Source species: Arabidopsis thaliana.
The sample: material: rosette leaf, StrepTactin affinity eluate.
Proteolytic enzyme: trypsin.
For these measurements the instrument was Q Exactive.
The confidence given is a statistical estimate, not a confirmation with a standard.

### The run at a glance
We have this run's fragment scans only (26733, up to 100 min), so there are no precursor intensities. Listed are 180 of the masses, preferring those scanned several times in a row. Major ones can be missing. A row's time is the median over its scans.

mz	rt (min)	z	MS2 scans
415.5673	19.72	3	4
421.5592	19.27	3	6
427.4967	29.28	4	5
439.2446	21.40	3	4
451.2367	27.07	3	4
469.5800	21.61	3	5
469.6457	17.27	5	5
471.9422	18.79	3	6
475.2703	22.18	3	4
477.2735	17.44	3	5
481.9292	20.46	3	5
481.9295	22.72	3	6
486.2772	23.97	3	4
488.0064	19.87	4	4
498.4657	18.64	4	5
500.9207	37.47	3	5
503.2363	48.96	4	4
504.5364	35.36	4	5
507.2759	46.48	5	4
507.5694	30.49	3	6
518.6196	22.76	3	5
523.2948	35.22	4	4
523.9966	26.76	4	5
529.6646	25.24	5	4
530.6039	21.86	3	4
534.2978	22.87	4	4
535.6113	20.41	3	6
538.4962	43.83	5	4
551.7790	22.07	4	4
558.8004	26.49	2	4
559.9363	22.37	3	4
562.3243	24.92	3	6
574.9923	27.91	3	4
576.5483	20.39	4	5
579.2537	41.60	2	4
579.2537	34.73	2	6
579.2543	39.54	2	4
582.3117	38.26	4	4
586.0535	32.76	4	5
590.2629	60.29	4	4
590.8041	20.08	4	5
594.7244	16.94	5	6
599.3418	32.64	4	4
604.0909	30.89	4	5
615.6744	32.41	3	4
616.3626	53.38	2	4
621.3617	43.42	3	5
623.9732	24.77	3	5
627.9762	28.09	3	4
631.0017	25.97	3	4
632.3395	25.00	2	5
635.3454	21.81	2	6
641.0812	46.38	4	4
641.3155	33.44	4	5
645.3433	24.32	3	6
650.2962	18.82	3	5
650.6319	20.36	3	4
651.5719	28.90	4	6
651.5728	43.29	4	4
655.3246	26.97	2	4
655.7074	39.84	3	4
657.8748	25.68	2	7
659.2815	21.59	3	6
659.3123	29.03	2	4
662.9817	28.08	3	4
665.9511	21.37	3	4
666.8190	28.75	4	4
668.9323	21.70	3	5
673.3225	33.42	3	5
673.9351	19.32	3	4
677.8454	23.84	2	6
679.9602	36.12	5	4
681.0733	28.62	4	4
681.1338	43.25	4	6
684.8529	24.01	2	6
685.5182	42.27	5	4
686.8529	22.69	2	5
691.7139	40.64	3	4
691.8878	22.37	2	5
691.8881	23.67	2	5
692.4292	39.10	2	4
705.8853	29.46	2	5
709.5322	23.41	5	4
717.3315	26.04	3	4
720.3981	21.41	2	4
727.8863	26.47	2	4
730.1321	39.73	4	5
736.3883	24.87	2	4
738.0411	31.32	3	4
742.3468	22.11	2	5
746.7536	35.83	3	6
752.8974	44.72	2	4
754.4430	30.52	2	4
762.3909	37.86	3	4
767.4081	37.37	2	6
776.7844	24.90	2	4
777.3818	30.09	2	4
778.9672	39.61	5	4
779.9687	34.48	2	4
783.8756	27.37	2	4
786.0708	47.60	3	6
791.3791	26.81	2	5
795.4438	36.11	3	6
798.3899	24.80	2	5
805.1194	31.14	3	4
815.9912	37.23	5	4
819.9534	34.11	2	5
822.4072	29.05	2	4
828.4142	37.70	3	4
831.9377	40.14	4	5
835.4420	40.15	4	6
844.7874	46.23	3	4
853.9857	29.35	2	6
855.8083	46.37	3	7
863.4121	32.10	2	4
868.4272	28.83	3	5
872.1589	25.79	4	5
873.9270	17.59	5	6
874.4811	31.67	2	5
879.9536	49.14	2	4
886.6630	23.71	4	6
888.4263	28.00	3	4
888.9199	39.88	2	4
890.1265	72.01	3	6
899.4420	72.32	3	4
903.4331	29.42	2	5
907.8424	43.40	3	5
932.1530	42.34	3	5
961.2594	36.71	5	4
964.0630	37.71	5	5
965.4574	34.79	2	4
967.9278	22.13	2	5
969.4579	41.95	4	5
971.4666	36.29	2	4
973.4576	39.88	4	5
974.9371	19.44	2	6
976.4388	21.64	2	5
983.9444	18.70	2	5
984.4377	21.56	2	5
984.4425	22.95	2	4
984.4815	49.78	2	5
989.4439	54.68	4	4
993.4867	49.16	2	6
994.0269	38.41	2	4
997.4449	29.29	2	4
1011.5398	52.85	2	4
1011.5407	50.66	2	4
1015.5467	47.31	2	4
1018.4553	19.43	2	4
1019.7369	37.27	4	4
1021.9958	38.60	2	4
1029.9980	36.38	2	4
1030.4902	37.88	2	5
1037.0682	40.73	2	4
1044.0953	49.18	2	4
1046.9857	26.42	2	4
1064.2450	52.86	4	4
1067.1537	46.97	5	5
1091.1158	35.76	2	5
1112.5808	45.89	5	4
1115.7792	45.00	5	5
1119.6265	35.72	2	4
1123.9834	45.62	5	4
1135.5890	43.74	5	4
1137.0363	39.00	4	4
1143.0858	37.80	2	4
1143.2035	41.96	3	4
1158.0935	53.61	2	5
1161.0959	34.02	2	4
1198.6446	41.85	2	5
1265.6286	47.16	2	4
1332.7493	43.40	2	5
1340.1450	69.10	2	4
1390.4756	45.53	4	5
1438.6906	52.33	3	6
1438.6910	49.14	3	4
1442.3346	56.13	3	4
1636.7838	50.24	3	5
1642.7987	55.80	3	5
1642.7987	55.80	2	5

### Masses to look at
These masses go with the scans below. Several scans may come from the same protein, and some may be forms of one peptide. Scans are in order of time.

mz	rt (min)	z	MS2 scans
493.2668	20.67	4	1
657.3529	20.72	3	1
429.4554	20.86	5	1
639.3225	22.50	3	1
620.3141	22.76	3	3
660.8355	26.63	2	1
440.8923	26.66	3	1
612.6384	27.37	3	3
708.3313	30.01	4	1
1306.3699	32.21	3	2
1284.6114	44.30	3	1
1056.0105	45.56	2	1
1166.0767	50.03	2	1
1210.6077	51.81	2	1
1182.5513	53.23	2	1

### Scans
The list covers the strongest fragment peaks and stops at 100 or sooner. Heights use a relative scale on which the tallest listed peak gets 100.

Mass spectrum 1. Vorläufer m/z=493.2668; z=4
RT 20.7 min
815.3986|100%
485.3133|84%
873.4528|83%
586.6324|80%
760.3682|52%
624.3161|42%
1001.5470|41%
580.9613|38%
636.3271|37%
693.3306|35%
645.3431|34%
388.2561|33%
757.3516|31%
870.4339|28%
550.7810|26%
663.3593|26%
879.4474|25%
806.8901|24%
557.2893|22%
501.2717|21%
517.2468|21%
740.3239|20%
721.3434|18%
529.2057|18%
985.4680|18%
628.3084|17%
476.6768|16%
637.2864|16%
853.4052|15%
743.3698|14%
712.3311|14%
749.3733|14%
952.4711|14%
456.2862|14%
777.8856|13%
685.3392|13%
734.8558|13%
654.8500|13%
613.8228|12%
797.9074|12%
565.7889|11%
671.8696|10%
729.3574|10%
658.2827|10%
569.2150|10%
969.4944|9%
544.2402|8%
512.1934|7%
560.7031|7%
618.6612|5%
Peak labels: {"y4": 388.2561, "y5 +P": 485.3133, "y6 +C[+57.0215]": 645.3431, "y7 +D": 760.3682, "y8 +L": 873.4528, "y9 +K": 1001.5470, "y9²⁺": 501.2717, "y15²⁺": 815.3986, "y16²⁺ +K": 879.4474, "y16³⁺": 586.6324, "b4": 456.2862, "b8": 870.4339, "b9 +V": 969.4944, "b12²⁺ +KLD": 663.3593, "b13²⁺ +C[+57.0215]": 743.3698, "y6-NH3": 628.3084, "y14-NH3²⁺": 749.3733, "y15-NH3²⁺": 806.8901, "b8-NH3": 853.4052, "b9-NH3": 952.4711, "b12-NH3²⁺": 654.8500, "b13-NH3²⁺": 734.8558, "internal KLDC[+57.0215]": 517.2468}
Likeliest peptide: VIKDENGNVKLDC[+57.0215]PAIGK
Confidence: firm

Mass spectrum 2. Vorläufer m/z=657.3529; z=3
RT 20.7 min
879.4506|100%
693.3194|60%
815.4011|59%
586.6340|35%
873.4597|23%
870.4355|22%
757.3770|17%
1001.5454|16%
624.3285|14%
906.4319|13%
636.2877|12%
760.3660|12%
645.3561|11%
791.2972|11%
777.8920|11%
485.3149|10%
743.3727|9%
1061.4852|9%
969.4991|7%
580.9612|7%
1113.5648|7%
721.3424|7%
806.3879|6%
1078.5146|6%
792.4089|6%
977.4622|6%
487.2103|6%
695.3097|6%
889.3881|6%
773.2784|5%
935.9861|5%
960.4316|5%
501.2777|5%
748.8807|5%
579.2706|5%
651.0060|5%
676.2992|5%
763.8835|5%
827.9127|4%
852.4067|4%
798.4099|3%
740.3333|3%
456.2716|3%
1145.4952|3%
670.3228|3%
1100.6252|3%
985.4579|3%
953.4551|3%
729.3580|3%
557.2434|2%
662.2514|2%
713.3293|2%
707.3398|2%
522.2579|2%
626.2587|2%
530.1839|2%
The same neutral mass as scan 1, at another charge and at about the same time. The peaks in common include scan 1's y5, y7, y8, y9, y9²⁺, y15²⁺, y16²⁺ and y16³⁺.
Peak labels: {"y5": 485.3149, "y7 +DC[+57.0215]": 760.3660, "y8 +L": 873.4597, "y9 +K": 1001.5454, "y9²⁺": 501.2777, "y10 +V": 1100.6252, "y15²⁺": 815.4011, "y16²⁺ +K": 879.4506, "y16³⁺": 586.6340, "y17²⁺ +I": 935.9861, "y17³⁺": 624.3285, "b8": 870.4355, "b9 +V": 969.4991, "b13²⁺": 743.3727, "y14-H2O²⁺": 748.8807, "y15-H2O²⁺": 806.3879}
Likeliest peptide: VIKDENGNVKLDC[+57.0215]PAIGK
Confidence: good
Looks chimeric with: M[+15.9949]VGENNEVTANVGGGSSSNK (3+), giving y6 579.2706, y8 693.3194, y10 906.4319, y11 977.4622, y12 1078.5146

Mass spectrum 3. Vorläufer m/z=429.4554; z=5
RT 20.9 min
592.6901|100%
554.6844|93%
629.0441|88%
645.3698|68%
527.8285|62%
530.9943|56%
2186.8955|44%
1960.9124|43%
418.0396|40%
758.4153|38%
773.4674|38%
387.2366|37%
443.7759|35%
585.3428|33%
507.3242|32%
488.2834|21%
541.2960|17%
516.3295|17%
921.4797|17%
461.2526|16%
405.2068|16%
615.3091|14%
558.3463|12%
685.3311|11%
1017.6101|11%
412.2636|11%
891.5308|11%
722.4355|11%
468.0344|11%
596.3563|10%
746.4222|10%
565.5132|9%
Peak labels: {"y4": 516.3295, "y5 +E": 645.3698, "y6 +K": 773.4674, "y6²⁺": 387.2366, "y7²⁺ +L": 443.7759, "y9²⁺ +PA": 527.8285, "y13³⁺": 507.3242, "y14³⁺ +A": 530.9943, "y15³⁺ +A": 554.6844, "y16³⁺ +N": 592.6901}
Likeliest peptide: GPNVNAAVRPLPALKENVKR
Confidence: good

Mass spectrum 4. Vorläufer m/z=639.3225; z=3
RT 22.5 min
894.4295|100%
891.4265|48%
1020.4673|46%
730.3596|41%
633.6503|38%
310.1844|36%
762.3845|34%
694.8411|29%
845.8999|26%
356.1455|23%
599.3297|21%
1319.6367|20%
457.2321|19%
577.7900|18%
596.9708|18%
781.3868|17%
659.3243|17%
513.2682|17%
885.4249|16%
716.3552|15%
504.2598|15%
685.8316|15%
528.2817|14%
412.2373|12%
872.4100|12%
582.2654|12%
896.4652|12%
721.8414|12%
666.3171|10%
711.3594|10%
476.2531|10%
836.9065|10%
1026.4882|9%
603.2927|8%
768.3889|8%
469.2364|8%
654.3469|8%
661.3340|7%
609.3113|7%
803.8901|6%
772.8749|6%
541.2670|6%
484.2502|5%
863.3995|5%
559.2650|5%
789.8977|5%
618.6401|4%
Peak labels: {"y4": 528.2817, "y6 +YA": 762.3845, "y7 +E": 891.4265, "y8 +E": 1020.4673, "y12²⁺": 781.3868, "y13²⁺ +E": 845.8999, "y14²⁺ +P": 894.4295, "b4": 541.2670, "b5 +I": 654.3469, "b6 +N": 768.3889, "b8²⁺ +KE": 513.2682, "b9²⁺ +E": 577.7900, "b10²⁺ +Y": 659.3243, "b11²⁺ +A": 694.8411, "b12²⁺ +A": 730.3596, "b13²⁺ +F": 803.8901, "b14²⁺ +Y": 885.4249, "y12-NH3²⁺": 772.8749, "y13-H2O²⁺": 836.9065, "b8-H2O²⁺": 504.2598, "b11-H2O²⁺": 685.8316, "b12-NH3²⁺": 721.8414, "precursor-NH3³⁺": 633.6503}
Likeliest peptide: KPEE[+57.0215]INKEEYAAFYK
Confidence: tentative
Close rivals: KPEEINK[+57.0215]EEYAAFYK [speculative]; KPE[+57.0215]EINKEEYAAFYK [speculative]
The doubt is over which residue is modified.

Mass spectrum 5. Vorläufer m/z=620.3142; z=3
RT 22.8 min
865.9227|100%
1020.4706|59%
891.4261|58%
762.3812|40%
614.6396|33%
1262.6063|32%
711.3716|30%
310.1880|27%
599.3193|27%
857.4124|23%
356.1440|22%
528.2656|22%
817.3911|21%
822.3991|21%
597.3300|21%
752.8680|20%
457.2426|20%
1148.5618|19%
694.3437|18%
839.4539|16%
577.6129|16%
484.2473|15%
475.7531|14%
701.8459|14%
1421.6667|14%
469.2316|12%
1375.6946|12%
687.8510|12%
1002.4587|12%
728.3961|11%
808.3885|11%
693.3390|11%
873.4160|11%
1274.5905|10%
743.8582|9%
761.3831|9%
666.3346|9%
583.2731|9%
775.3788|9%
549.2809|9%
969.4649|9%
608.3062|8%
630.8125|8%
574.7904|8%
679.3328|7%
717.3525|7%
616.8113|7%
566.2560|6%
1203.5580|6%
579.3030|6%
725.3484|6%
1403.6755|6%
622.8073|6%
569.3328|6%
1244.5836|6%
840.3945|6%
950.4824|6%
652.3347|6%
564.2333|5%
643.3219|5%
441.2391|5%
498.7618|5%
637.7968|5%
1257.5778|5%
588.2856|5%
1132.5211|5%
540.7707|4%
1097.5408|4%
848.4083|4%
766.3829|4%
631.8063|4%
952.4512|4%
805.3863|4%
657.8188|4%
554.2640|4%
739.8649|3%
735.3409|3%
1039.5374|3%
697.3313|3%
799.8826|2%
Peak labels: {"y3 +FYK": 457.2426, "y5 +AA": 599.3193, "y6 +Y": 762.3812, "y7 +E": 891.4261, "y8 +E": 1020.4706, "y9 +K": 1148.5618, "y9²⁺": 574.7904, "y10 +N": 1262.6063, "y10²⁺": 631.8063, "y11 +I": 1375.6946, "y12²⁺ +E": 752.8680, "y13²⁺ +E": 817.3911, "y14²⁺ +P": 865.9227, "y14³⁺": 577.6129, "b4": 484.2473, "b5 +I": 597.3300, "b6 +N": 711.3716, "b7 +K": 839.4539, "b9 +EE": 1097.5408, "b9²⁺": 549.2809, "b10²⁺ +Y": 630.8125, "b11²⁺ +A": 666.3346, "b12²⁺ +A": 701.8459, "b13²⁺ +F": 775.3788, "y7-H2O": 873.4160, "y8-H2O": 1002.4587, "y10-H2O": 1244.5836, "y10-H2O²⁺": 622.8073, "y11-H2O²⁺": 679.3328, "y12-H2O²⁺": 743.8582, "y13-H2O²⁺": 808.3885, "y14-NH3²⁺": 857.4124, "b5-H2O": 579.3030, "b6-NH3": 694.3437, "b8-H2O": 950.4824, "b8-H2O²⁺": 475.7531, "b9-NH3²⁺": 540.7707, "b11-NH3²⁺": 657.8188, "b12-NH3²⁺": 693.3390, "b13-H2O²⁺": 766.3829, "b14-NH3²⁺": 848.4083, "a5": 569.3328, "precursor-NH3³⁺": 614.6396, "internal PEE": 356.1440, "internal PEEI": 469.2316, "internal PEEIN": 583.2731}
Likeliest peptide: KPEEINKEEYAAFYK
Confidence: firm

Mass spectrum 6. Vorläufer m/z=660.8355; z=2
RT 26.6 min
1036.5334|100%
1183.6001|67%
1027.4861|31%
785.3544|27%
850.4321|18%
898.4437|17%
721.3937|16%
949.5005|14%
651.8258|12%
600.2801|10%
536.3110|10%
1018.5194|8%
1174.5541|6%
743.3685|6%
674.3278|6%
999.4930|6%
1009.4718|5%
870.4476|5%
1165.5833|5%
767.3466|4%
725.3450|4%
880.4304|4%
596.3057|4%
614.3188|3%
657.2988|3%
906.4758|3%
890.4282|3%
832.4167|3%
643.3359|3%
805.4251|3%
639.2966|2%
Peak labels: {"y4": 536.3110, "y6 +GQ": 721.3937, "y7 +E": 850.4321, "y8 +V": 949.5005, "y9 +S": 1036.5334, "y10 +F": 1183.6001, "b5": 600.2801, "b6 +G": 657.2988, "b7 +Q": 785.3544, "b8 +L": 898.4437, "b9 +E": 1027.4861, "b10 +F": 1174.5541, "y7-H2O": 832.4167, "y9-H2O": 1018.5194, "y10-H2O": 1165.5833, "b7-H2O": 767.3466, "b8-H2O": 880.4304, "b9-H2O": 1009.4718, "a8": 870.4476, "a9": 999.4930, "precursor-H2O²⁺": 651.8258}
Likeliest peptide: HFSVEGQLEFK
Confidence: firm

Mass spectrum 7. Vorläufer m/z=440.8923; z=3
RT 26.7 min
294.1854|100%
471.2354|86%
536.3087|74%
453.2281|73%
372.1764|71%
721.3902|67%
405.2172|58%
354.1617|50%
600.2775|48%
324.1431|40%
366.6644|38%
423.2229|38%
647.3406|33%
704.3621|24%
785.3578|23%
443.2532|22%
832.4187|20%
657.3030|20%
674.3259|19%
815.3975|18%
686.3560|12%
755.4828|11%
Same neutral mass as scan 6, at another charge and at about the same time. Shared peaks include scan 6's b5, b6, b7, y4 and y6.
Peak labels: {"y2 +FK": 294.1854, "y3 +E": 423.2229, "y4 +L": 536.3087, "y6 +GQ": 721.3902, "b4": 471.2354, "b5 +E": 600.2775, "b6 +G": 657.3030, "b7 +Q": 785.3578, "y3-H2O": 405.2172, "y5-NH3": 647.3406, "y6-NH3": 704.3621, "y7-H2O": 832.4187, "b4-H2O": 453.2281}
Likeliest peptide: HFSVEGQLEFK
Confidence: firm

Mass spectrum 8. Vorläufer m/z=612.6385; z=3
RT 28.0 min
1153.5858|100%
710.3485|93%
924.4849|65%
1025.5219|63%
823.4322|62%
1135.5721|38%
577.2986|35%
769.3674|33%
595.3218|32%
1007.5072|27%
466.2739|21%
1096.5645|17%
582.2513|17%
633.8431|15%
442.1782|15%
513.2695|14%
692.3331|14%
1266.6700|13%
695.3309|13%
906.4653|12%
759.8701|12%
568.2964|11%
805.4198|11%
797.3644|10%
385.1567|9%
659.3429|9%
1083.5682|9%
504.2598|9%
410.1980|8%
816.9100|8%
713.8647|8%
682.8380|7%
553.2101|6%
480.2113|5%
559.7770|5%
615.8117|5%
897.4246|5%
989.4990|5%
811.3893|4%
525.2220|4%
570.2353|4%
Peak labels: none
Likeliest peptide: no reliable match

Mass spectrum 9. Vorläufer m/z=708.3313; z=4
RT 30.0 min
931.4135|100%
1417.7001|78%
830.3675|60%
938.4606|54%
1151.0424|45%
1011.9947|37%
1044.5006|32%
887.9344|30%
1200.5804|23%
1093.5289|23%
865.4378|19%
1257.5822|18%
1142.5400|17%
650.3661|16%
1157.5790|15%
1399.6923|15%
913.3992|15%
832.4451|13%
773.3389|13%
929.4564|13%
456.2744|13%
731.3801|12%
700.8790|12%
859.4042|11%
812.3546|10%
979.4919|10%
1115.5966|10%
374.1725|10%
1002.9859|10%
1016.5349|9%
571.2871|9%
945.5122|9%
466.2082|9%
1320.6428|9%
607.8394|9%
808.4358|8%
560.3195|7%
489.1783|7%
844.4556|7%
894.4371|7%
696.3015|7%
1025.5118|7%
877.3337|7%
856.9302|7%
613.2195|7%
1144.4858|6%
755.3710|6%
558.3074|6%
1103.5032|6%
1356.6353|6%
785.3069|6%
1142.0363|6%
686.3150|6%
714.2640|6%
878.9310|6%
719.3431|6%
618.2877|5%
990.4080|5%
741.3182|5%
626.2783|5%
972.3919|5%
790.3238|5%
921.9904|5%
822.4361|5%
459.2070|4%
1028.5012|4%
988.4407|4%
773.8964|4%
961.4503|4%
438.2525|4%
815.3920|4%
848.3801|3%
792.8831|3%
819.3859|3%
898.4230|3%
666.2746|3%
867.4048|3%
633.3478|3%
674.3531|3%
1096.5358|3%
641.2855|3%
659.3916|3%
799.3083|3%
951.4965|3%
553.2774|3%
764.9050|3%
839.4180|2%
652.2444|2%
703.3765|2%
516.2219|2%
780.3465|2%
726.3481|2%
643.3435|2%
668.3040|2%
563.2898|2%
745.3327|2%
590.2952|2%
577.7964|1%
Peak labels: {"y5": 571.2871, "y6 +D": 686.3150, "y7 +S": 773.3389, "y8 +G": 830.3675, "y9 +T": 931.4135, "y9²⁺": 466.2082, "y10 +I": 1044.5006, "y11 +L": 1157.5790, "y12 +Y": 1320.6428, "y13 +P": 1417.7001, "y17²⁺": 887.9344, "y18²⁺ +T": 938.4606, "y19²⁺ +F": 1011.9947, "y20²⁺ +Y": 1093.5289, "y21²⁺ +D": 1151.0424, "y22²⁺ +V": 1200.5804, "y4-H2O": 438.2525, "y5-H2O": 553.2774, "y6-H2O": 668.3040, "y8-H2O": 812.3546, "y9-H2O": 913.3992, "y13-H2O": 1399.6923, "y17-H2O²⁺": 878.9310, "y18-H2O²⁺": 929.4564, "y19-H2O²⁺": 1002.9859, "y21-H2O²⁺": 1142.0363, "y21-NH3²⁺": 1142.5400, "b7-H2O": 790.3238, "internal NC[+57.0215]VD": 489.1783}
Likeliest peptide: GVNC[+57.0215]VDYFTGGDKPYLITGSDDHTAK
Confidence: firm

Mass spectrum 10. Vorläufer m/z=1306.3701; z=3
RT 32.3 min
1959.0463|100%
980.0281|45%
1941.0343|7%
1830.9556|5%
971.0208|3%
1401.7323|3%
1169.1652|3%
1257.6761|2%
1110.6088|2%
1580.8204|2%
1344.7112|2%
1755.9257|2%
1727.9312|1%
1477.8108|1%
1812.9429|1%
Peak labels: {"y17²⁺": 980.0281, "y23²⁺": 1257.6761, "b20": 1959.0463, "y17-H2O²⁺": 971.0208, "b20-H2O": 1941.0343}
Likeliest peptide: SYNSSINIAVAVAINGGLITPVLQDADKLDLYLLSQK
Confidence: tentative

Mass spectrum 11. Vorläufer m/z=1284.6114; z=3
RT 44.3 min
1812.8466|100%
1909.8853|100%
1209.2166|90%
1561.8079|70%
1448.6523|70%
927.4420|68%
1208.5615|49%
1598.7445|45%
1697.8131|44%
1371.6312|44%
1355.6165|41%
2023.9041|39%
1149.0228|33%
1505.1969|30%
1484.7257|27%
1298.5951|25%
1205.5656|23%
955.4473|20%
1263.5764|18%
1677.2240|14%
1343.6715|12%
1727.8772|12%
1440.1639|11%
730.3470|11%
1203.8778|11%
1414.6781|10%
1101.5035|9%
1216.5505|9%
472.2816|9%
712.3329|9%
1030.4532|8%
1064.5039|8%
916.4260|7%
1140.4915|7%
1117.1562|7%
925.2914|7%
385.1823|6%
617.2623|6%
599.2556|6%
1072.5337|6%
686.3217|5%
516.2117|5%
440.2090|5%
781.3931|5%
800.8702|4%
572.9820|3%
Peak labels: {"y7": 927.4420, "y8 +H": 1064.5039, "y10 +GS": 1208.5615, "y11 +Y": 1371.6312, "y11²⁺": 686.3217, "y12 +L": 1484.7257, "y13 +N": 1598.7445, "y14 +V": 1697.8131, "y15 +D": 1812.8466, "y16 +P": 1909.8853, "y16²⁺": 955.4473, "y17 +N": 2023.9041, "y20²⁺ +GSE": 1149.0228, "y21²⁺ +I": 1205.5656, "y23²⁺ +AD": 1298.5951, "y24²⁺ +N": 1355.6165, "y25²⁺ +W": 1448.6523, "y26²⁺ +L": 1505.1969, "y32³⁺": 1209.2166, "y20-NH3²⁺": 1140.4915, "y25-NH3²⁺": 1440.1639, "internal PGETM": 516.2117, "internal PGETMT": 617.2623}
Likeliest peptide: LIPGETMTLWNADIGSENPDVNLYGSHPFYMDVR
Confidence: good

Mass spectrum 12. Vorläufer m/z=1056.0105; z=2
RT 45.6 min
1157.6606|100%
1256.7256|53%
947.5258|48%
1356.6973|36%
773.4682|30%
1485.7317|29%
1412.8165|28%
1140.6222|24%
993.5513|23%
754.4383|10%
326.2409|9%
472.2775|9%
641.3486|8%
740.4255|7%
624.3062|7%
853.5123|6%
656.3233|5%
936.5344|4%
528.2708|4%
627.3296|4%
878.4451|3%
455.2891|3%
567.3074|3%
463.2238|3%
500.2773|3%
Peak labels: {"y7": 773.4682, "y8 +Y": 936.5344, "y9 +G": 993.5513, "y10 +F": 1140.6222, "y12 +TD": 1356.6973, "y13 +E": 1485.7317, "b4": 463.2238}
Likeliest peptide: VTFDYETDFGYPGAFLIR
Confidence: good
Looks chimeric with: ILVIEEGVVPIPIIGADAYK (2+), giving b7 754.4383, y9 947.5258, y11 1157.6606, y12 1256.7256, y14 1412.8165

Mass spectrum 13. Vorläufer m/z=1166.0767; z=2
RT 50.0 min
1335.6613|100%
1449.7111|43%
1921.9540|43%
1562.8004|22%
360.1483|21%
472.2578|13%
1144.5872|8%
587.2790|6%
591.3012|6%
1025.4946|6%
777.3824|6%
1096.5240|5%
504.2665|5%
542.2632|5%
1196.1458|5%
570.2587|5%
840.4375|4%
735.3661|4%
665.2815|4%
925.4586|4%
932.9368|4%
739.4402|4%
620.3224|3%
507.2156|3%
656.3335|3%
Peak labels: {"y4": 504.2665, "y5 +S": 591.3012, "y6 +W": 777.3824, "y8 +TF": 1025.4946, "y9 +A": 1096.5240, "y12 +PAA": 1335.6613, "y13 +N": 1449.7111, "y14 +L": 1562.8004, "y17 +PDF": 1921.9540, "internal FLNP": 472.2578}
Likeliest peptide: VYFPDFLNPAAATFWSN[+0.9840]EIK
Confidence: good

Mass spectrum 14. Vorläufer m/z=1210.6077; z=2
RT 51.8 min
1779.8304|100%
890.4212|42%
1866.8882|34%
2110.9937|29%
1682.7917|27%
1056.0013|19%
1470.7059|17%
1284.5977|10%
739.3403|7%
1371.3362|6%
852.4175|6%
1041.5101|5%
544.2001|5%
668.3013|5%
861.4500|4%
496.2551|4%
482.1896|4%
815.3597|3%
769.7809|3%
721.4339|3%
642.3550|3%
Peak labels: {"y3 +WYK": 496.2551, "y5 +GD": 668.3013, "y6 +A": 739.3403, "y7 +L": 852.4175, "y12": 1470.7059, "y14 +PD": 1682.7917, "y15 +P": 1779.8304, "y15²⁺": 890.4212, "y16 +S": 1866.8882, "y18²⁺ +PF": 1056.0013, "b19": 2110.9937, "internal PPDGD": 482.1896}
Likeliest peptide: IPVPFSPPDGDFWLLAGDWYK
Confidence: firm

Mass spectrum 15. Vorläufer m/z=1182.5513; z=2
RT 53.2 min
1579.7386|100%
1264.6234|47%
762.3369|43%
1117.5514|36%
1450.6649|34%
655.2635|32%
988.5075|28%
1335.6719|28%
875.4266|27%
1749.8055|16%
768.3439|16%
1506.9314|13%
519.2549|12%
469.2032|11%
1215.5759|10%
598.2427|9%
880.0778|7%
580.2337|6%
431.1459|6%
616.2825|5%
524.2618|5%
Peak labels: {"y4": 519.2549, "y6 +NE": 762.3369, "y7 +L": 875.4266, "y8 +L": 988.5075, "y9 +E": 1117.5514, "y10 +F": 1264.6234, "y11 +A": 1335.6719, "y12 +D": 1450.6649, "y13 +E": 1579.7386, "y15 +GI": 1749.8055, "b5-NH3": 598.2427, "b6-NH3": 655.2635, "b7-NH3": 768.3439, "internal DEEG": 431.1459}
Likeliest peptide: QIDEEGIEDAFELLNETNER
Confidence: firm

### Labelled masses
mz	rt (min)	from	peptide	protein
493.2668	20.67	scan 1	VIKDENGNVKLDC[+57.0215]PAIGK	HSP70-7
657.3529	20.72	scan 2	VIKDENGNVKLDC[+57.0215]PAIGK	HSP70-7
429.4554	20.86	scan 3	GPNVNAAVRPLPALKENVKR	AGO1
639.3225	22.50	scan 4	KPEE[+57.0215]INKEEYAAFYK (only a guess)	HSP90-2 (or a close relative), if the peptide is right
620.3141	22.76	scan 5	KPEEINKEEYAAFYK	HSP90-2 (or a close relative)
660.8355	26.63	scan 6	HFSVEGQLEFK	HSP90-2 (or a close relative)
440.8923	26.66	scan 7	HFSVEGQLEFK	HSP90-2 (or a close relative)
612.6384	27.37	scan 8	unknown	-
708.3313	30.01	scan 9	GVNC[+57.0215]VDYFTGGDKPYLITGSDDHTAK	At1g79990 (or a close relative)
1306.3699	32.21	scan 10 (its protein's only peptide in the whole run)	SYNSSINIAVAVAINGGLITPVLQDADKLDLYLLSQK (uncertain)	LTA2, if the peptide is right (rests on one peptide)
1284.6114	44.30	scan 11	LIPGETMTLWNADIGSENPDVNLYGSHPFYMDVR	Maltase (A0A7G2FDZ4)
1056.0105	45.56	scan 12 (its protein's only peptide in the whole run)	VTFDYETDFGYPGAFLIR	LOX1 (rests on one peptide)
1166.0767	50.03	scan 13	VYFPDFLNPAAATFWSN[+0.9840]EIK	Maltase (A0A7G2FDZ4)
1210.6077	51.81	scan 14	IPVPFSPPDGDFWLLAGDWYK	SKS4
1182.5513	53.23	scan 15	QIDEEGIEDAFELLNETNER	At1g79990

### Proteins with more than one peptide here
- Scans 5, 6 and 7: 2 peptides of Heat shock protein 90-2 (HSP90-2, P55737). These scans cover residues 271-285 and 299-309 of its 699 residues. Each could also come from a close relative. Scan 4 may belong here too.
- Scans 9 and 15: 2 peptides of Coatomer subunit beta'-1 (At1g79990, Q9CAA0). These scans cover residues 187-212 and 504-523 of its 920 residues. 1 of the peptides could also come from a close relative.
- Scans 11 and 13: 2 peptides of Maltase (AT9943_LOCUS18913, A0A7G2FDZ4). These scans cover residues 629-662 and 848-867 of its 1324 residues.